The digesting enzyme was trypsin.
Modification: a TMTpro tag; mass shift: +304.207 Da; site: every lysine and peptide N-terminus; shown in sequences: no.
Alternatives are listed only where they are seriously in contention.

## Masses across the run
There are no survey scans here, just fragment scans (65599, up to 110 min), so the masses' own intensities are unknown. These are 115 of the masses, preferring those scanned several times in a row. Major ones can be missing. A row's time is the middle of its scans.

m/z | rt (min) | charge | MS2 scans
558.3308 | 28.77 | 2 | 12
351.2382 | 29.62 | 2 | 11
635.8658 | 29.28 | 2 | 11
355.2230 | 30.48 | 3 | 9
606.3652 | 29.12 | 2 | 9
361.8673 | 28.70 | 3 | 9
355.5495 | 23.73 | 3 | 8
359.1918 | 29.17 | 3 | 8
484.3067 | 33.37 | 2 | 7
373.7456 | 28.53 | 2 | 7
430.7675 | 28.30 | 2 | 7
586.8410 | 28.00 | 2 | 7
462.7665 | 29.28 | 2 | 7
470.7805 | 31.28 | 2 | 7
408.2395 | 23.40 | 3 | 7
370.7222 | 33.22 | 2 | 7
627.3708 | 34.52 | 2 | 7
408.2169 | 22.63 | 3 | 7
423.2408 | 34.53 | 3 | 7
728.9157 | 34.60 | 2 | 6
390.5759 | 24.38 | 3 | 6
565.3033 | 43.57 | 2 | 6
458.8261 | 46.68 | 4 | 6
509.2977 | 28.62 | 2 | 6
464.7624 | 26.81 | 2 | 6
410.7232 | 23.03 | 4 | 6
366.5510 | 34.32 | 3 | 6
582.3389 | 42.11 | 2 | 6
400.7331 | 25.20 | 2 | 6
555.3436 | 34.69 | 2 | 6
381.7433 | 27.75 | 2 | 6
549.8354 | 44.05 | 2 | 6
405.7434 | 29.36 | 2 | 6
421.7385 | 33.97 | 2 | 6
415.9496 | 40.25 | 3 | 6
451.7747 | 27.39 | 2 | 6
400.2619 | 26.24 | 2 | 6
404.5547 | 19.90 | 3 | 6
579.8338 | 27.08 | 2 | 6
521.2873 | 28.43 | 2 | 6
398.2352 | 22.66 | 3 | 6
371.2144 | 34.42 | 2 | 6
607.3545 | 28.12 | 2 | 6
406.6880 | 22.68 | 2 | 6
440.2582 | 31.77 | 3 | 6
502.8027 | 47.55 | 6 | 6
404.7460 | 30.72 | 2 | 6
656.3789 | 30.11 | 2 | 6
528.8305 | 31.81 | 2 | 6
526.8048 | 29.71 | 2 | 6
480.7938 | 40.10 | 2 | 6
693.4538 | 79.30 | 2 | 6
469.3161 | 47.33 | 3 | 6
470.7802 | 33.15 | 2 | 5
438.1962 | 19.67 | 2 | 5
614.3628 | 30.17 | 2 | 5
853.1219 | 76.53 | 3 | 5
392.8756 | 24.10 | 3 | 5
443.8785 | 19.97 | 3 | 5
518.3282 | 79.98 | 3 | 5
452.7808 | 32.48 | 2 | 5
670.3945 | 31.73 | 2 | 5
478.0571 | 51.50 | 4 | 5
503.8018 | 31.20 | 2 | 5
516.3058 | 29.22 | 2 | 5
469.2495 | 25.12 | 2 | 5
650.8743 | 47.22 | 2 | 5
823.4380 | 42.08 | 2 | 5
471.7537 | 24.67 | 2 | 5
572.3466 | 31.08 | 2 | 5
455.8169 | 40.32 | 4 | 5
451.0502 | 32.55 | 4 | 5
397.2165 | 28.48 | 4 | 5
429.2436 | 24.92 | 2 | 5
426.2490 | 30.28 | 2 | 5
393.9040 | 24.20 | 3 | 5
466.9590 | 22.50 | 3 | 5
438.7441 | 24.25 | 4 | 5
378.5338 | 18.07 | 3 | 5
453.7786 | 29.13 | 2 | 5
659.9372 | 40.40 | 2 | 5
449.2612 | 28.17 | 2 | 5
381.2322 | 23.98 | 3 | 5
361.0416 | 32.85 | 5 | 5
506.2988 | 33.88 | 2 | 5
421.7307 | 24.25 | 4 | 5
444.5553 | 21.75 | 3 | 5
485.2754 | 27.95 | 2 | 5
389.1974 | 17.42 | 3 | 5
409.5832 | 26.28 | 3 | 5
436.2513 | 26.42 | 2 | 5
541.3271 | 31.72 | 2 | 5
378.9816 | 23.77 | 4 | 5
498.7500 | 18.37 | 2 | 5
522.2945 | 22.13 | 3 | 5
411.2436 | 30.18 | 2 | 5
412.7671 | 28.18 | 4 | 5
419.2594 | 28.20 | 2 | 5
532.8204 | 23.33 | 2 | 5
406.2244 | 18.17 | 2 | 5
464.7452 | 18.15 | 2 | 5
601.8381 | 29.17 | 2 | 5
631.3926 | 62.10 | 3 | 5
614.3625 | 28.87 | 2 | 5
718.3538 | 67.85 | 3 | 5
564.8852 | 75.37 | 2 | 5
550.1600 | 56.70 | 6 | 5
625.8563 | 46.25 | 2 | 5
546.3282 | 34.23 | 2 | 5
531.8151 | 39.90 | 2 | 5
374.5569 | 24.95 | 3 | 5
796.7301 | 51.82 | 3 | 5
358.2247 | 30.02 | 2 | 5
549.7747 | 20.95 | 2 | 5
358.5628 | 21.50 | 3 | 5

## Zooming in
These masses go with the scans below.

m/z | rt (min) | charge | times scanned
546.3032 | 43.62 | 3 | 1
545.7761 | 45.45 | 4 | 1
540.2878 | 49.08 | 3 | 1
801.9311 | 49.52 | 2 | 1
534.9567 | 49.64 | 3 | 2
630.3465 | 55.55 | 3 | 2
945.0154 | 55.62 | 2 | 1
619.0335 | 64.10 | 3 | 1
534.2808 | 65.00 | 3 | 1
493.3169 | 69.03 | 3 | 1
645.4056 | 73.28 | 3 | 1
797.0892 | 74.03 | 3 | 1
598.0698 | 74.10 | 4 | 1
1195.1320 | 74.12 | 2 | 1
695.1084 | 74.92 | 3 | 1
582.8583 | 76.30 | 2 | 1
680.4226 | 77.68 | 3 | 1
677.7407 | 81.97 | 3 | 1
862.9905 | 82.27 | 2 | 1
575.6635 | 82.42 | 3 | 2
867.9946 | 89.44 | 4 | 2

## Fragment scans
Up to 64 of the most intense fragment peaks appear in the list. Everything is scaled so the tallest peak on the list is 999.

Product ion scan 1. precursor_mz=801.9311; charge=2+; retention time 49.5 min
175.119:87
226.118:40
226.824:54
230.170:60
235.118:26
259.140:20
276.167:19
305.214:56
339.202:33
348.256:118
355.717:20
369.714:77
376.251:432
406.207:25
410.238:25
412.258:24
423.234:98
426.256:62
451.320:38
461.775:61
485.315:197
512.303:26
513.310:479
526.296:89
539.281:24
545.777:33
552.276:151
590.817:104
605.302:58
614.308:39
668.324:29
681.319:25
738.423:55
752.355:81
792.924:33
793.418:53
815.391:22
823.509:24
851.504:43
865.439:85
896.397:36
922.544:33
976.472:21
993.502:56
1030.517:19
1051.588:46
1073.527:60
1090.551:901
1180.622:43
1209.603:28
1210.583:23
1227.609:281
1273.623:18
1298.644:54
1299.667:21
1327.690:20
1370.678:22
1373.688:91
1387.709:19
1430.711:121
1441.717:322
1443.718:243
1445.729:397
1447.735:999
Candidates, best first:
* AHPQLAEEFTR: 99%
Identified fragments:
- y1 +R, 175.12
- y2 +T, 276.17
- y3 +F, 423.23
- y4 +E, 552.28
- y5 +E, 681.32
- y6 +A, 752.36
- y7 +L, 865.44
- y8 +Q, 993.50
- y9 +P, 1090.55
- y9^2, 545.78
- y10 +H, 1227.61
- y10^2, 614.31
- b1 +A, 376.25
- b2 +H, 513.31
- b4 +PQ, 738.42
- b5 +L, 851.50
- b5^2, 426.26
- b6 +A, 922.54
- b6^2, 461.78
- b7 +E, 1051.59
- b7^2, 526.30
- b8 +E, 1180.62
- b8^2, 590.82
- b9 +F, 1327.69
- y2-17, 259.14
- y3-17, 406.21
- y8-17, 976.47
- y9-17, 1073.53
- y10-18, 1209.60
- y10-17, 1210.58
- y10-18^2, 605.30
- a1, 348.26
- a2, 485.32
- a5, 823.51
- prec-18^2, 792.92
- prec-17^2, 793.42
- internal PQ, 226.12
- internal HP, 235.12
- internal PQL, 339.20
- internal PQLA, 410.24
- internal PQLAE, 539.28
- internal PQLAEE, 668.32
- intact tag, 305.21

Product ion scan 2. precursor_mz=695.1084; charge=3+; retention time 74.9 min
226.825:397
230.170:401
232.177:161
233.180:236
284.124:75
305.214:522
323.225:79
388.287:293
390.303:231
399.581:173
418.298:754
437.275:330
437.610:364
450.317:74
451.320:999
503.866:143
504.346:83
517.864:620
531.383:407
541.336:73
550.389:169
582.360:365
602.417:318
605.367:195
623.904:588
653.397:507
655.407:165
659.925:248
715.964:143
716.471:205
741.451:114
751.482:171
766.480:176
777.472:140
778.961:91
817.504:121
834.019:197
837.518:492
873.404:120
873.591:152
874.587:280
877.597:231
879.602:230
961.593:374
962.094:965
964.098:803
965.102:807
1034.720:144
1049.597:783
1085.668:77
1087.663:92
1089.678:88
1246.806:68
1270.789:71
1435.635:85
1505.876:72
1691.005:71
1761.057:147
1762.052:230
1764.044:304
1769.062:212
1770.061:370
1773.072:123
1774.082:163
Candidates, best first:
* LLAKPDALAMK: 99%
Identified fragments:
- y1 +K, 451.32
- y2 +M, 582.36
- y3 +A, 653.40
- y4 +L, 766.48
- y5 +A, 837.52
- y7 +PD, 1049.60
- y8^2 +K, 741.45
- b1 +L, 418.30
- b2 +L, 531.38
- b3 +A, 602.42
- b4 +K, 1034.72
- b4^2, 517.86
- b6 +PD, 1246.81
- b6^2, 623.90
- b8^2 +AL, 715.96
- b9^2 +A, 751.48
- a1, 390.30
- internal PDA, 284.12
- intact tag, 305.21
- b8^2 M+1, 716.47

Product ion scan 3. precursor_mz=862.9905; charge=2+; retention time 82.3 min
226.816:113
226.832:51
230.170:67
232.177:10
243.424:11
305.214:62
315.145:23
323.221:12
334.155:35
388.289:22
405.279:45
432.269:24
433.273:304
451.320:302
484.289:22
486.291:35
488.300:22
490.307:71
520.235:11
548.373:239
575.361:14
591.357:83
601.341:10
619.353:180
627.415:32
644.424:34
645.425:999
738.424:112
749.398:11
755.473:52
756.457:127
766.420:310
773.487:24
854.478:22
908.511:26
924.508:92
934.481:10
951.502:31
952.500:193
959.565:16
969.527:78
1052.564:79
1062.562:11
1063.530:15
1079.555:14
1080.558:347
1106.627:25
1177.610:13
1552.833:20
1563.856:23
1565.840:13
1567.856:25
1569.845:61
Candidates, best first:
* QWFWQPPK: 99%
Identified fragments:
- y1 +K, 451.32
- y2 +P, 548.37
- y3 +P, 645.43
- y4 +Q, 773.49
- y5 +W, 959.57
- y6 +F, 1106.63
- b1 +Q, 433.27
- b2 +W, 619.35
- b3 +F, 766.42
- b4 +W, 952.50
- b5 +Q, 1080.56
- b6 +P, 1177.61
- y3-18, 627.42
- y4-18, 755.47
- y4-17, 756.46
- b2-18, 601.34
- b3-17, 749.40
- b4-18, 934.48
- b5-17, 1063.53
- a1, 405.28
- a2, 591.36
- a3, 738.42
- a4, 924.51
- a5, 1052.56
- prec-17^2, 854.48
- internal WQ, 315.15
- internal WF, 334.16
- internal WFW, 520.24
- intact tag, 305.21

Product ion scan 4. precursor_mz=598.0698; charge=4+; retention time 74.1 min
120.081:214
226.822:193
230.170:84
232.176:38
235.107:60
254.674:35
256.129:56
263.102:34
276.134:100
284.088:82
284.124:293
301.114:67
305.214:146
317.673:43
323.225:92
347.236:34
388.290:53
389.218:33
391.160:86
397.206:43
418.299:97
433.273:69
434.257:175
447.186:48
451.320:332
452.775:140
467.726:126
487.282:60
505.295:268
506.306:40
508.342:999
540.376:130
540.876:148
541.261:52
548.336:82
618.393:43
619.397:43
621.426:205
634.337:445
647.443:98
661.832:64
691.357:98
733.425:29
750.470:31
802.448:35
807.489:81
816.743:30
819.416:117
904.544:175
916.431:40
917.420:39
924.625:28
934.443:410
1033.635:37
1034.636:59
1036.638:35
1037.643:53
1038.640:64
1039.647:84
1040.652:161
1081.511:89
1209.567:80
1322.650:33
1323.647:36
Candidates, best first:
* EAEGQDFQLYPGELGK: 99%
Identified fragments:
- y1 +K, 451.32
- y2 +G, 508.34
- y2^2, 254.67
- y3 +L, 621.43
- y4 +E, 750.47
- y5 +G, 807.49
- y6 +P, 904.54
- y6^2, 452.78
- b1 +E, 434.26
- b2 +A, 505.30
- b3 +E, 634.34
- b4 +G, 691.36
- b5 +Q, 819.42
- b6 +D, 934.44
- b7 +F, 1081.51
- b8 +Q, 1209.57
- b9 +L, 1322.65
- b2-18, 487.28
- b6-18, 916.43
- b6-17, 917.42
- internal DF-28, 235.11
- internal DF, 263.10
- internal FQ, 276.13
- internal PGE, 284.12
- internal GQD, 301.11
- internal FQL, 389.22
- internal QDF, 391.16
- internal PGEL, 397.21
- internal YPGE, 447.19
- Imm-F, 120.08
- intact tag, 305.21
- b9 M+1, 1323.65

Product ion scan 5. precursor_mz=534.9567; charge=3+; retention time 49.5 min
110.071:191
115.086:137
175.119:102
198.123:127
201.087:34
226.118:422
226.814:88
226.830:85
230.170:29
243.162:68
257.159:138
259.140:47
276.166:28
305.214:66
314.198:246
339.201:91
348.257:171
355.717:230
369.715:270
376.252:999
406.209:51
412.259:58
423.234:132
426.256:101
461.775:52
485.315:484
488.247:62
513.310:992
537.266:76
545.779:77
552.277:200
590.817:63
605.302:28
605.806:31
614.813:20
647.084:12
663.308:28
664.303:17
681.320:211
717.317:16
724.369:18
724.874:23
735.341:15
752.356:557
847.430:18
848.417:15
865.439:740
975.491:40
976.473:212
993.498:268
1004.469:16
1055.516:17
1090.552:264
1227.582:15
Same neutral mass as scan 1, in a different charge state and at about the same time. The peaks in common include scan 1's y3, y4, y5, y6, y7, y8, y9 and y9^2.
Candidates, best first:
* AHPQLAEEFTR: 99%
Identified fragments:
- y1 +R, 175.12
- y2 +T, 276.17
- y3 +F, 423.23
- y4 +E, 552.28
- y5 +E, 681.32
- y6 +A, 752.36
- y7 +L, 865.44
- y8 +Q, 993.50
- y9 +P, 1090.55
- y9^2, 545.78
- b1 +A, 376.25
- b2 +H, 513.31
- b2^2, 257.16
- b4^2 +PQ, 369.72
- b5^2 +L, 426.26
- b6^2 +A, 461.78
- b8^2 +EE, 590.82
- y2-17, 259.14
- y3-17, 406.21
- y5-18, 663.31
- y7-18, 847.43
- y7-17, 848.42
- y8-18, 975.49
- y8-17, 976.47
- y8-18^2, 488.25
- y9-17^2, 537.27
- y10-18^2, 605.30
- a1, 348.26
- a2, 485.32
- internal PQ-28, 198.12
- internal AE, 201.09
- internal PQ, 226.12
- internal PQL, 339.20
- Imm-H, 110.07
- intact tag, 305.21
- y10-18^2 M+1, 605.81

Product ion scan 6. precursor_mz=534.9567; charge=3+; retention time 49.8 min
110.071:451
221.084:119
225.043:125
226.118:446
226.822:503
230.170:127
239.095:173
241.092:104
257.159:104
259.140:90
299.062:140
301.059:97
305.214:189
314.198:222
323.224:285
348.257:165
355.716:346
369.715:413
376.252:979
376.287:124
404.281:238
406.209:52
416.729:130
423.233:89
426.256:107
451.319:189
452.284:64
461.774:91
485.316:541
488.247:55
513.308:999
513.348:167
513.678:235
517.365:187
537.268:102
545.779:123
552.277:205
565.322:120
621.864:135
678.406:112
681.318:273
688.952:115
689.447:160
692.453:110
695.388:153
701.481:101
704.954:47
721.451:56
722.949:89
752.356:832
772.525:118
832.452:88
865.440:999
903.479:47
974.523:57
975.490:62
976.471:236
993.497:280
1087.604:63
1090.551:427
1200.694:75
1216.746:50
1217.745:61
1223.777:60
The same precursor as scan 5 and at about the same time. Recurring here: scan 5's y3, y4, y5, y6, y7, y8, y9 and y9^2.
Candidates, best first:
* AHPQLAEEFTR: 99%
Identified fragments:
- y3 +FTR, 423.23
- y4 +E, 552.28
- y5 +E, 681.32
- y6 +A, 752.36
- y7 +L, 865.44
- y8 +Q, 993.50
- y9 +P, 1090.55
- y9^2, 545.78
- b1 +A, 376.25
- b2 +H, 513.31
- b2^2, 257.16
- b4^2 +PQ, 369.72
- b5^2 +L, 426.26
- b6^2 +A, 461.77
- y2-17, 259.14
- y3-17, 406.21
- y8-18, 975.49
- y8-17, 976.47
- y8-18^2, 488.25
- y9-17^2, 537.27
- a1, 348.26
- a2, 485.32
- internal PQ, 226.12
- Imm-H, 110.07
- intact tag, 305.21

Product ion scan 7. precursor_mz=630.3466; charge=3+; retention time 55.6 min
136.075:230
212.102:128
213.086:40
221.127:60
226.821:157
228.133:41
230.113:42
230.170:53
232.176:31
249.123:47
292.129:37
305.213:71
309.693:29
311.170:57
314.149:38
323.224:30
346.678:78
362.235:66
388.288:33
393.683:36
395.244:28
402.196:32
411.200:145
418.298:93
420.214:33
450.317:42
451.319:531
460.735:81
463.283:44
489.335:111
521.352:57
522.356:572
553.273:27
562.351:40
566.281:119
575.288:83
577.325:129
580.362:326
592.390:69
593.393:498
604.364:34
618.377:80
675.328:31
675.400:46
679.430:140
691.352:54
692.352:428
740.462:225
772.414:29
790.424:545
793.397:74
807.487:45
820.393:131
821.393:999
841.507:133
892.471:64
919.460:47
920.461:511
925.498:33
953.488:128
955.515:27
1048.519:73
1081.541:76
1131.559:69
Candidates, best first:
* GTNDEVQTFAAK: 99%
Identified fragments:
- y1 +K, 451.32
- y2 +A, 522.36
- y3 +A, 593.39
- y4 +F, 740.46
- y5 +T, 841.51
- b1 +G, 362.24
- b2 +T, 463.28
- b3 +N, 577.33
- b4 +D, 692.35
- b5 +E, 821.39
- b6 +V, 920.46
- b7 +Q, 1048.52
- b4-17, 675.33
- b8-18, 1131.56
- a5, 793.40
- a6, 892.47
- internal QT-18, 212.10
- internal TF-28, 221.13
- internal VQ, 228.13
- internal QT, 230.11
- internal TF, 249.12
- intact tag, 305.21

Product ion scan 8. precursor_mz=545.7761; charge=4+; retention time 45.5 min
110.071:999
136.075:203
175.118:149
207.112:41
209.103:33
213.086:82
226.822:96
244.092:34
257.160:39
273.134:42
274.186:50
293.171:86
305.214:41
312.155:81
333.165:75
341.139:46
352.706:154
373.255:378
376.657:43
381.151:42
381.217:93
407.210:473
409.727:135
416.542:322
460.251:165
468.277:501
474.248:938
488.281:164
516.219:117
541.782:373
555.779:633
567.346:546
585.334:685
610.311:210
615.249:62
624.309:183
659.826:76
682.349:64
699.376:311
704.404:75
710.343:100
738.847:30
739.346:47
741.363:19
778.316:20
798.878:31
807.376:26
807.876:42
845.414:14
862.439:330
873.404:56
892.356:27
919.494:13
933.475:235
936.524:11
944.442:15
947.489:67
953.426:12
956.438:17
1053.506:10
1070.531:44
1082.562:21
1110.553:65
Candidates, best first:
* YVHGGEYHAYNPDVVR: 99%
Identified fragments:
- y1 +R, 175.12
- y2 +V, 274.19
- y3 +V, 373.26
- y4 +D, 488.28
- y5 +P, 585.33
- y5^2, 293.17
- y6 +N, 699.38
- y7 +Y, 862.44
- y8 +A, 933.48
- y9 +H, 1070.53
- y13^2, 738.85
- y14^2 +H, 807.38
- b1 +Y, 468.28
- b2 +V, 567.35
- b3 +H, 704.40
- b3^2, 352.71
- b4^2 +G, 381.22
- b5^2 +G, 409.73
- b6 +E, 947.49
- b6^2, 474.25
- b7 +Y, 1110.55
- b7^2, 555.78
- b8^2 +H, 624.31
- b8^3, 416.54
- b9^2 +A, 659.83
- b10^2 +Y, 741.36
- y2-17, 257.16
- y6-17, 682.35
- y7-17, 845.41
- y9-17, 1053.51
- a6, 919.49
- a7, 1082.56
- internal HA, 209.10
- internal PD, 213.09
- internal GGE, 244.09
- internal PDV, 312.16
- internal HGGE, 381.15
- Imm-H, 110.07
- Imm-Y, 136.08
- intact tag, 305.21
- y13^2 M+1, 739.35
- y14^2 M+1, 807.88

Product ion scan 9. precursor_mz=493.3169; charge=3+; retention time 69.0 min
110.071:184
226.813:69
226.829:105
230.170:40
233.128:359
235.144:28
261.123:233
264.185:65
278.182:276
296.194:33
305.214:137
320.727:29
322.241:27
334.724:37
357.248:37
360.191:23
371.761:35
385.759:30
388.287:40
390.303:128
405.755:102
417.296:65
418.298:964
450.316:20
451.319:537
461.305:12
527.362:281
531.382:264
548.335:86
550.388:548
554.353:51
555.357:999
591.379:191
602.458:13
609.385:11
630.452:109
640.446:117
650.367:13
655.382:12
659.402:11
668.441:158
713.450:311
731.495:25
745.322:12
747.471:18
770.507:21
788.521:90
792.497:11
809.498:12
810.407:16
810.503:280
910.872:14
Candidates, best first:
* LHIPYVK: 99%
Identified fragments:
- y1 +K, 451.32
- y2 +V, 550.39
- y3 +Y, 713.45
- y4 +P, 810.50
- y4^2, 405.76
- b1 +L, 418.30
- b2 +H, 555.36
- b2^2, 278.18
- b3 +I, 668.44
- b3^2, 334.72
- y4-18, 792.50
- a1, 390.30
- a2, 527.36
- a3, 640.45
- internal PY-28, 233.13
- internal PY, 261.12
- internal PYV, 360.19
- Imm-H, 110.07
- intact tag, 305.21

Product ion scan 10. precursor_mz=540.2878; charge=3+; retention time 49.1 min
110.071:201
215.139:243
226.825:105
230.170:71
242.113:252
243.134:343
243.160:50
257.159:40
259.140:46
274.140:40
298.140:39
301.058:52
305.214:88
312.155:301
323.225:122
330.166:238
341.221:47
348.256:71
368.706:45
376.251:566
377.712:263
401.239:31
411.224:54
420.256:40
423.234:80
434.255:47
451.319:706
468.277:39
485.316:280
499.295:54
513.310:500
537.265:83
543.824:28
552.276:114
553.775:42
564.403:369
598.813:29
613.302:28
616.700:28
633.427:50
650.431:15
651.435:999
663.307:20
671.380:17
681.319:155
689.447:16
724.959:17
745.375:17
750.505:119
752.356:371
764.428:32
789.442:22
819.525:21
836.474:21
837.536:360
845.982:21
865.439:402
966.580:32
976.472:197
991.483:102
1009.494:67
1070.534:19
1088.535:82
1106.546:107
Relative to scan 5, the neutral mass is about 15.99 Da heavier. Recurring here: scan 5's b1, b2, b2^2, y3, y4, y5, y6 and y7. Shifted by that mass, divided by the ion's charge: that scan's b4^2 to 377.71, b5^2 to 434.26, b8^2 to 598.81, y9 to 1106.55, y9^2 to 553.78.
Candidates, best first:
* AHP[Oxidation]QLAEEFTR: 60%
Identified fragments:
- y3 +FTR, 423.23
- y4 +E, 552.28
- y5 +E, 681.32
- y6 +A, 752.36
- y7 +L, 865.44
- y9 +P[Oxidation]Q, 1106.55
- y9^2, 553.78
- b1 +A, 376.25
- b2 +H, 513.31
- b2^2, 257.16
- b4^2 +P[Oxidation]Q, 377.71
- b5^2 +L, 434.26
- b8^2 +AEE, 598.81
- y2-17, 259.14
- y5-18, 663.31
- y8-17, 976.47
- y9-18, 1088.54
- y10-18^2, 613.30
- b4-18^2, 368.71
- a1, 348.26
- a2, 485.32
- internal P[Oxidation]Q, 242.11
- Imm-H, 110.07
- intact tag, 305.21

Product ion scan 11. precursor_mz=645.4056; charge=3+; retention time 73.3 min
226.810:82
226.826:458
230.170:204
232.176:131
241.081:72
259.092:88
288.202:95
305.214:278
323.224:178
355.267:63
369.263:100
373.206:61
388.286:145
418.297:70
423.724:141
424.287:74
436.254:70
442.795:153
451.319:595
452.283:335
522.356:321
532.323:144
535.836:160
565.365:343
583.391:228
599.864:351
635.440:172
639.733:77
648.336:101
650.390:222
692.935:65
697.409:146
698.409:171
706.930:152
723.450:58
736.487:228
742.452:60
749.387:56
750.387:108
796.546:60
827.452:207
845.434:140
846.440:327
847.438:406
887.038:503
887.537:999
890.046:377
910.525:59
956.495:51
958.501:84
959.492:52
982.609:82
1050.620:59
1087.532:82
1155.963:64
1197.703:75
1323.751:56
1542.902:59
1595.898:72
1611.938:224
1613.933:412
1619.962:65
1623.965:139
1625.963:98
Candidates, best first:
* KFWQTLAK: 99%
Identified fragments:
- y1 +K, 451.32
- y2 +A, 522.36
- y3 +L, 635.44
- y4 +T, 736.49
- y6 +WQ, 1050.62
- y7 +F, 1197.70
- b1^2 +K, 369.26
- b2^2 +F, 442.80
- b3^2 +W, 535.84
- b4^2 +Q, 599.86
- b5^2 +T, 650.39
- b6^2 +L, 706.93
- b7^2 +A, 742.45
- prec-17^3, 639.73
- intact tag, 305.21

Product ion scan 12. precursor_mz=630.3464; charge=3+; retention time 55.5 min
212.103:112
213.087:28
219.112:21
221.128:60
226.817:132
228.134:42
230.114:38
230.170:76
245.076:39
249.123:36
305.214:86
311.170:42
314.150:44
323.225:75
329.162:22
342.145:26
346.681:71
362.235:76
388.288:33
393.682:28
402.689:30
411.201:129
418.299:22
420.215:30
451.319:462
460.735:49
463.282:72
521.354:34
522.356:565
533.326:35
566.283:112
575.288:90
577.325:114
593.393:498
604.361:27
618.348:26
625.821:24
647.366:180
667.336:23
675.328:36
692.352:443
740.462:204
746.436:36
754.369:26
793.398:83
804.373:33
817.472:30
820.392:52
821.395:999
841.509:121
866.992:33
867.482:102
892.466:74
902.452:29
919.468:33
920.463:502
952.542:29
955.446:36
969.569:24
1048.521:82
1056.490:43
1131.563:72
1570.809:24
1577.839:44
The same precursor as scan 7 and at about the same time. Recurring here: scan 7's b5, b6, b7, y1, y2, y3, y4 and y5.
Candidates, best first:
* GTNDEVQTFAAK: 99%
Identified fragments:
- y1 +K, 451.32
- y2 +A, 522.36
- y3 +A, 593.39
- y4 +F, 740.46
- y5 +T, 841.51
- y6 +Q, 969.57
- b1 +G, 362.24
- b2 +T, 463.28
- b3 +N, 577.33
- b4 +D, 692.35
- b5 +E, 821.40
- b6 +V, 920.46
- b7 +Q, 1048.52
- y6-17, 952.54
- b4-17, 675.33
- b5-17, 804.37
- b6-18, 902.45
- b8-18, 1131.56
- a5, 793.40
- a6, 892.47
- internal QT-18, 212.10
- internal FA, 219.11
- internal TF-28, 221.13
- internal VQ, 228.13
- internal QT, 230.11
- internal DE, 245.08
- internal TF, 249.12
- intact tag, 305.21

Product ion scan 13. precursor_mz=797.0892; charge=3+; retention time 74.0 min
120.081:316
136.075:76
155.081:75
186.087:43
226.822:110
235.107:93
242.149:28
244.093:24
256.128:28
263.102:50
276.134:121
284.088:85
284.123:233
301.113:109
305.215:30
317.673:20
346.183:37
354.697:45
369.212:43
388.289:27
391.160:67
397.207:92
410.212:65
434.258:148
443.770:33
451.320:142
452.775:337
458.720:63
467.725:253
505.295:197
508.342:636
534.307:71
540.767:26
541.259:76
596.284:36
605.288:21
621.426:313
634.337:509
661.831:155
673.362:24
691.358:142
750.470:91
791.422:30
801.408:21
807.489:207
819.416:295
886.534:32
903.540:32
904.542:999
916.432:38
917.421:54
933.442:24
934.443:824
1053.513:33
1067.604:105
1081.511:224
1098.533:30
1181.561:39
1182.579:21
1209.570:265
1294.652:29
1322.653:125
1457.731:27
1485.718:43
The same neutral mass as scan 4, in a different charge state and at about the same time. Recurring here: scan 4's b9, y1, y2, y3, y4, y5, y6 and y6^2.
Candidates, best first:
* EAEGQDFQLYPGELGK: 99%
Identified fragments:
- y1 +K, 451.32
- y2 +G, 508.34
- y3 +L, 621.43
- y4 +E, 750.47
- y5 +G, 807.49
- y6 +P, 904.54
- y6^2, 452.78
- y7 +Y, 1067.60
- y7^2, 534.31
- b1 +E, 434.26
- b2 +A, 505.30
- b3 +E, 634.34
- b4 +G, 691.36
- b5 +Q, 819.42
- b6 +D, 934.44
- b7 +F, 1081.51
- b8 +Q, 1209.57
- b9 +L, 1322.65
- b10 +Y, 1485.72
- y6-18, 886.53
- y6-18^2, 443.77
- b5-18, 801.41
- b6-18, 916.43
- b6-17, 917.42
- a5, 791.42
- a7, 1053.51
- a9, 1294.65
- a10, 1457.73
- internal PG, 155.08
- internal GQ, 186.09
- internal DF-28, 235.11
- internal QL, 242.15
- internal QD, 244.09
- internal DF, 263.10
- internal FQ, 276.13
- internal PGE, 284.12
- internal GQD, 301.11
- internal QDF, 391.16
- internal PGEL, 397.21
- Imm-F, 120.08
- Imm-Y, 136.08
- intact tag, 305.22

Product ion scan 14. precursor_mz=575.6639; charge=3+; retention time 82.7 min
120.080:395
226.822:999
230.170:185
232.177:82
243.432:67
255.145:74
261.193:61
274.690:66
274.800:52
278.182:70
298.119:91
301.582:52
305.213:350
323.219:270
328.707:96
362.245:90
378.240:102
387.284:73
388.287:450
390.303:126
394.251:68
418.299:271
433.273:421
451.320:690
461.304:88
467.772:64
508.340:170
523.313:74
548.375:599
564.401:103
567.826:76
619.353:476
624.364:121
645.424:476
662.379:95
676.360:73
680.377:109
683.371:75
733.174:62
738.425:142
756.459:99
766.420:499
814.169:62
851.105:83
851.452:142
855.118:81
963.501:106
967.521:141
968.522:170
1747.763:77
Same neutral mass as scan 3, at another charge and at about the same time. The peaks in common include scan 3's b1, b2, b3, y1, y2 and y3.
Candidates, best first:
* QWFWQPPK: 95%
Identified fragments:
- y1 +K, 451.32
- y2 +P, 548.38
- y2^2, 274.69
- y3 +P, 645.42
- y3^2, 323.22
- b1 +Q, 433.27
- b2 +W, 619.35
- b3 +F, 766.42
- y4-17, 756.46
- a3, 738.43
- Imm-F, 120.08
- intact tag, 305.21

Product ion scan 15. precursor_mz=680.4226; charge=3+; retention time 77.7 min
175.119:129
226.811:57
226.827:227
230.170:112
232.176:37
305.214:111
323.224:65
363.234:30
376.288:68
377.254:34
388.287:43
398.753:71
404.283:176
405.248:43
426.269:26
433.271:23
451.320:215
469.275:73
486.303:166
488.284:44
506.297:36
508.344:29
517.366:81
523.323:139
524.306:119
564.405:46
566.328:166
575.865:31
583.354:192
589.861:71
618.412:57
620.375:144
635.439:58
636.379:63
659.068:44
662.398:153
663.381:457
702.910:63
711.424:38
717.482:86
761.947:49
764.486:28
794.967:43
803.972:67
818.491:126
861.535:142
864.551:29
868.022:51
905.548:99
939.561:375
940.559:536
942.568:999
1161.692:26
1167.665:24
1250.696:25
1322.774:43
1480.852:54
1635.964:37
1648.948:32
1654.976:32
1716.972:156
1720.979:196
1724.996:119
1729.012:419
Candidates, best first:
* VLTVFGTRPEAIK: 99%
Identified fragments:
- y1 +K, 451.32
- y2 +I, 564.41
- y3 +A, 635.44
- y4 +E, 764.49
- y5 +P, 861.54
- y9, 1322.77
- y10^2 +V, 711.42
- y11^2 +T, 761.95
- y12 +L, 1635.96
- y12^2, 818.49
- b1 +V, 404.28
- b2 +L, 517.37
- b3 +T, 618.41
- b4 +V, 717.48
- b5 +F, 864.55
- b8^2 +GTR, 589.86
- b10^2 +PE, 702.91
- b12^2 +AI, 794.97
- b8-17, 1161.69
- a1, 376.29
- intact tag, 305.21

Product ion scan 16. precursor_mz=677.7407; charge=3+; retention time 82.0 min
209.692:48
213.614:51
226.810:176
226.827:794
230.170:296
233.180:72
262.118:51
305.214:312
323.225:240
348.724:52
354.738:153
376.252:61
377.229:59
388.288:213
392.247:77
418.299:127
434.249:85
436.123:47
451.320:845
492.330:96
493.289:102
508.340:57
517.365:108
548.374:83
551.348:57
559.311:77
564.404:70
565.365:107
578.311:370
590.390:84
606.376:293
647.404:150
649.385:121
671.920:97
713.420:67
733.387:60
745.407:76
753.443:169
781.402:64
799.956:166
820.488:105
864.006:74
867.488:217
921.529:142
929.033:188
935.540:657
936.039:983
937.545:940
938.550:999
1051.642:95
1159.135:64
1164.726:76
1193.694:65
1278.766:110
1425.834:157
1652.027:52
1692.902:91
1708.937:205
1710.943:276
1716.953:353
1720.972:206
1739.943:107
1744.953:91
Candidates, best first:
* STLFNIITETRK: 99%
Identified fragments:
- y1 +K, 451.32
- y3^2 +TR, 354.74
- y5 +TE, 938.55
- y6 +I, 1051.64
- y7 +I, 1164.73
- y8 +N, 1278.77
- y9 +F, 1425.83
- y9^2, 713.42
- y11^2 +TL, 820.49
- b1 +S, 392.25
- b2 +T, 493.29
- b3 +L, 606.38
- b4 +F, 753.44
- b5 +N, 867.49
- y2-17, 590.39
- y5-17, 921.53
- intact tag, 305.21

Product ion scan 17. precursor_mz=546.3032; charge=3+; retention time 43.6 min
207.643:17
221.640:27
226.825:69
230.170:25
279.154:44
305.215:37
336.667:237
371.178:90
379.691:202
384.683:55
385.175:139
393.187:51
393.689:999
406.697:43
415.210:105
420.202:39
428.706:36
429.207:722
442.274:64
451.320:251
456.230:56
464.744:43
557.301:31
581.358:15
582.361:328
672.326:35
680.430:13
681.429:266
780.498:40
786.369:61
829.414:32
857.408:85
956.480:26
Candidates, best first:
* HDDNAVVMK: 99%
Identified fragments:
- y1 +K, 451.32
- y2 +M, 582.36
- y3 +V, 681.43
- y4 +V, 780.50
- b1 +H, 442.27
- b1^2, 221.64
- b2 +D, 557.30
- b2^2, 279.15
- b3 +D, 672.33
- b3^2, 336.67
- b4 +N, 786.37
- b4^2, 393.69
- b5 +A, 857.41
- b5^2, 429.21
- b6 +V, 956.48
- b4-18^2, 384.68
- b4-17^2, 385.18
- b5-18^2, 420.20
- a5, 829.41
- intact tag, 305.22

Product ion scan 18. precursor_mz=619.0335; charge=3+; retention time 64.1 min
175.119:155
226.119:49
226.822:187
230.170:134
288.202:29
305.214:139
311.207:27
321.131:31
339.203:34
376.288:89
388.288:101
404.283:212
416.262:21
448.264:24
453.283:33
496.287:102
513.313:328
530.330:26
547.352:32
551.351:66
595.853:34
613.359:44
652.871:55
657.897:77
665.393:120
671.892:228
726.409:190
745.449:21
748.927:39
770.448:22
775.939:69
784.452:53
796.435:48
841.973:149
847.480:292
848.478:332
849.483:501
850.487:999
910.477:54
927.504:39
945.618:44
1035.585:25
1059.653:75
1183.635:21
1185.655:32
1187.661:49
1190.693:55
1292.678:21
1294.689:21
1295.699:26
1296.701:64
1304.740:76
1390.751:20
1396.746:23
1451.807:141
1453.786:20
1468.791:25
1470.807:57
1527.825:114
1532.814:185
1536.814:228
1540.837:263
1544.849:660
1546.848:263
Candidates, best first:
* VFNMNKPGALR: 99%
Identified fragments:
- y1 +R, 175.12
- y2 +L, 288.20
- y4 +GA, 416.26
- y5 +P, 513.31
- y6 +K, 945.62
- y7 +N, 1059.65
- y7^2, 530.33
- y8 +M, 1190.69
- y8^2, 595.85
- y9 +N, 1304.74
- y9^2, 652.87
- y10 +F, 1451.81
- y10^2, 726.41
- b1 +V, 404.28
- b2 +F, 551.35
- b3 +N, 665.39
- b4 +M, 796.44
- b5 +N, 910.48
- b6^2 +K, 671.89
- b8^2 +PG, 748.93
- b9^2 +A, 784.45
- y5-17, 496.29
- b9-17^2, 775.94
- a1, 376.29
- prec-17^3, 613.36
- internal PGA, 226.12
- internal PGAL, 339.20
- intact tag, 305.21

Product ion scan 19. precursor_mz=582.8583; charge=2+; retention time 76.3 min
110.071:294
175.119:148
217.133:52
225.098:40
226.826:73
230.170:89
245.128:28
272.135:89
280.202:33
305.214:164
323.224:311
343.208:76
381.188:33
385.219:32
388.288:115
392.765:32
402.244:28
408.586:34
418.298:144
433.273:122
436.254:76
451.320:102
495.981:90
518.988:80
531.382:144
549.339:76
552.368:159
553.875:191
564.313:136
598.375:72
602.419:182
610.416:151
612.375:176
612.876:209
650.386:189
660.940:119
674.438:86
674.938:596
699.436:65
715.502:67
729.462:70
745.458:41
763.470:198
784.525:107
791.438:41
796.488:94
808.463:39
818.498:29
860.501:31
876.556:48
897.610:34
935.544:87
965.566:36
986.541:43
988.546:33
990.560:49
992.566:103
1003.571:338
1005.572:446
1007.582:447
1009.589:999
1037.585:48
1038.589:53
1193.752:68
Candidates, best first:
* MLTLLNR: 90%
Identified fragments:
- y1 +R, 175.12
- y3 +LN, 402.24
- y6 +LTL, 729.46
- b1 +M, 436.25
- b2 +L, 549.34
- b3 +T, 650.39
- b4 +L, 763.47
- b5 +L, 876.56
- y2-17, 272.14
- y3-17, 385.22
- b4-18, 745.46
- intact tag, 305.21

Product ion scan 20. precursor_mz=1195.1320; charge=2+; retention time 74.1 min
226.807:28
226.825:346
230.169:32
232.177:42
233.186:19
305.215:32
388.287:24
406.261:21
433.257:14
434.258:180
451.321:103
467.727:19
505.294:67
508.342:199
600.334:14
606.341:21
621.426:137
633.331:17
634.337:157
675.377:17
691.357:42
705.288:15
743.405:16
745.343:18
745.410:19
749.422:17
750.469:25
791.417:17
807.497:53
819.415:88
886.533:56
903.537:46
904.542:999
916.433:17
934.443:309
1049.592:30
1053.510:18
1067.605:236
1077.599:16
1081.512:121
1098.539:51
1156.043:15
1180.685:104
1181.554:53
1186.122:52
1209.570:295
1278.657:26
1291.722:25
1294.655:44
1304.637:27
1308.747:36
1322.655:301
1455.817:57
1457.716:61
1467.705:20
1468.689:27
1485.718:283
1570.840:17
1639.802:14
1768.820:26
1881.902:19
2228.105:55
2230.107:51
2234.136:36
The same neutral mass as scan 4, at another charge and at about the same time. Shared peaks include scan 4's b8, b9, y1, y2, y3, y4, y5 and y6.
Candidates, best first:
* EAEGQDFQLYPGELGK: 99%
Identified fragments:
- y1 +K, 451.32
- y2 +G, 508.34
- y3 +L, 621.43
- y4 +E, 750.47
- y5 +G, 807.50
- y6 +P, 904.54
- y7 +Y, 1067.61
- y8 +L, 1180.69
- y9 +Q, 1308.75
- y10 +F, 1455.82
- y11 +D, 1570.84
- b1 +E, 434.26
- b2 +A, 505.29
- b3 +E, 634.34
- b4 +G, 691.36
- b5 +Q, 819.42
- b6 +D, 934.44
- b7 +F, 1081.51
- b8 +Q, 1209.57
- b9 +L, 1322.66
- b10 +Y, 1485.72
- b12 +PG, 1639.80
- b13 +E, 1768.82
- y6-18, 886.53
- y7-18, 1049.59
- y9-17, 1291.72
- b6-18, 916.43
- b9-18, 1304.64
- b10-18, 1467.71
- b10-17, 1468.69
- a1, 406.26
- a3, 606.34
- a5, 791.42
- a7, 1053.51
- a9, 1294.66
- a10, 1457.72
- prec-18^2, 1186.12
- intact tag, 305.22

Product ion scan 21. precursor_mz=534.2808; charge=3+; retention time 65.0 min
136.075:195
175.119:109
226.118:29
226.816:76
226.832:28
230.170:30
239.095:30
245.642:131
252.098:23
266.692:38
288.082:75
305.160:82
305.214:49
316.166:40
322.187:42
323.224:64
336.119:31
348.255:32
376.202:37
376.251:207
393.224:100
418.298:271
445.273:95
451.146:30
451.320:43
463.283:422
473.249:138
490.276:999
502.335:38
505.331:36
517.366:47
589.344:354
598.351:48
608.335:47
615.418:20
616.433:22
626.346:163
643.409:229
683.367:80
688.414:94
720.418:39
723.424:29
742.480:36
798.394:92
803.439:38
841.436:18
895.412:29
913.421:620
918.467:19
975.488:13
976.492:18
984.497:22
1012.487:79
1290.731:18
Candidates, best first:
* ASYGDDVVPAFR: 99%
Identified fragments:
- y1 +R, 175.12
- y2 +F, 322.19
- y3 +A, 393.22
- y4 +P, 490.28
- y4^2, 245.64
- y5 +V, 589.34
- y6 +V, 688.41
- y7 +D, 803.44
- y8 +D, 918.47
- y9 +G, 975.49
- b1 +A, 376.25
- b2 +S, 463.28
- b3 +Y, 626.35
- b4 +G, 683.37
- b5 +D, 798.39
- b6 +D, 913.42
- b7 +V, 1012.49
- y2-17, 305.16
- y4-17, 473.25
- b2-18, 445.27
- b3-18, 608.34
- b6-18, 895.41
- a1, 348.26
- a3, 598.35
- a7, 984.50
- internal GDD, 288.08
- internal PAF, 316.17
- internal YGD, 336.12
- internal YGDD, 451.15
- Imm-Y, 136.08
- intact tag, 305.21

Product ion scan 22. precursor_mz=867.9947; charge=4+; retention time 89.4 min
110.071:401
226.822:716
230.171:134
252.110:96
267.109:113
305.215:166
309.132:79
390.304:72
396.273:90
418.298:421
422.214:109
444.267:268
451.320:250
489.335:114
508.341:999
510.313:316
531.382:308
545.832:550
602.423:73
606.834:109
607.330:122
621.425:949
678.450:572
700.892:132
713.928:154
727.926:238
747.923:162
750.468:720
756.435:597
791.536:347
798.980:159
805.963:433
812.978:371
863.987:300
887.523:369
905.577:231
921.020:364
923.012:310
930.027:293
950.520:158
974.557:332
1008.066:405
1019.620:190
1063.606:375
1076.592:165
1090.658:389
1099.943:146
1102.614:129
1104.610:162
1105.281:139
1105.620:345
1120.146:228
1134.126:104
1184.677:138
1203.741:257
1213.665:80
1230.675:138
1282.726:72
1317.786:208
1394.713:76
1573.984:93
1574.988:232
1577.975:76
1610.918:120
Candidates, best first:
* ILFLNNAINHGIFSPLGIQQSHELGK: 99%
Identified fragments:
- y1 +K, 451.32
- y2 +G, 508.34
- y3 +L, 621.43
- y4 +E, 750.47
- y5 +H, 887.52
- y5^2, 444.27
- y6 +S, 974.56
- y7 +Q, 1102.61
- y8 +Q, 1230.68
- y10^2 +GI, 700.89
- y12 +PL, 1610.92
- y12^2, 805.96
- y14^2 +FS, 923.01
- y16^2 +GI, 1008.07
- y17^2 +H, 1076.59
- b1 +I, 418.30
- b2 +L, 531.38
- b3 +F, 678.45
- b4 +L, 791.54
- b5 +N, 905.58
- b6 +N, 1019.62
- b7 +A, 1090.66
- b8 +I, 1203.74
- b9 +N, 1317.79
- b10^2 +H, 727.93
- b11^2 +G, 756.44
- b12^2 +I, 812.98
- b14^2 +FS, 930.03
- b17^2 +PLG, 1063.61
- b18^2 +I, 1120.15
- y8-18^2, 606.83
- y8-17^2, 607.33
- b11-17^2, 747.92
- b14-18^2, 921.02
- b21-18^2, 1282.73
- a1, 390.30
- internal NH, 252.11
- internal HE, 267.11
- internal NHG, 309.13
- internal INHG, 422.21
- Imm-H, 110.07
- intact tag, 305.22

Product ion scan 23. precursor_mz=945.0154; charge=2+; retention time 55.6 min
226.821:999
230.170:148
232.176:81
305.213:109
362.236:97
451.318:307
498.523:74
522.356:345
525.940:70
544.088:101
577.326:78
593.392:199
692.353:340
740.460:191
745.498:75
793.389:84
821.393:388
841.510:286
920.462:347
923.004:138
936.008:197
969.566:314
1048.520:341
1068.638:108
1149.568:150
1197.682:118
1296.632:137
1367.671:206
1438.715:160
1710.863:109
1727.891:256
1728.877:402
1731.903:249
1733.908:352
The same neutral mass as scan 12, at another charge and at about the same time. Shared peaks include scan 12's b6, b7, y1, y2, y3, y4, y5 and y6.
Candidates, best first:
* GTNDEVQTFAAK: 99%
Identified fragments:
- y1 +K, 451.32
- y2 +A, 522.36
- y3 +A, 593.39
- y4 +F, 740.46
- y5 +T, 841.51
- y6 +Q, 969.57
- y7 +V, 1068.64
- y8 +E, 1197.68
- b1 +G, 362.24
- b3 +TN, 577.33
- b4 +D, 692.35
- b5 +E, 821.39
- b6 +V, 920.46
- b7 +Q, 1048.52
- b8 +T, 1149.57
- b9 +F, 1296.63
- b10 +A, 1367.67
- b11 +A, 1438.72
- prec-18^2, 936.01
- intact tag, 305.21

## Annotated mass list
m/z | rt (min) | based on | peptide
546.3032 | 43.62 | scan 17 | HDDNAVVMK
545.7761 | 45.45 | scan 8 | YVHGGEYHAYNPDVVR
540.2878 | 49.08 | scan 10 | AHP[Oxidation]QLAEEFTR (uncertain)
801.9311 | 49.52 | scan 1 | AHPQLAEEFTR
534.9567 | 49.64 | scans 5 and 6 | AHPQLAEEFTR
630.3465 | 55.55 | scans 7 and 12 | GTNDEVQTFAAK
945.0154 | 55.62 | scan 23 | GTNDEVQTFAAK
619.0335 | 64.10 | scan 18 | VFNMNKPGALR
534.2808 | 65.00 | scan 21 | ASYGDDVVPAFR
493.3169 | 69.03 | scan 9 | LHIPYVK
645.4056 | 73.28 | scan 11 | KFWQTLAK
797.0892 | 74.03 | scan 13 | EAEGQDFQLYPGELGK
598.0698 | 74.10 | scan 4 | EAEGQDFQLYPGELGK
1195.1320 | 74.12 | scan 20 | EAEGQDFQLYPGELGK
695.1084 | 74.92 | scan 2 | LLAKPDALAMK
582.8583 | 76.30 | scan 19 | MLTLLNR
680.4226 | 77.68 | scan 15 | VLTVFGTRPEAIK
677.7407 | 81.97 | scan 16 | STLFNIITETRK
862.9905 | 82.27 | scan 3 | QWFWQPPK
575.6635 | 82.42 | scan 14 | QWFWQPPK
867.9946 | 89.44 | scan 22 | ILFLNNAINHGIFSPLGIQQSHELGK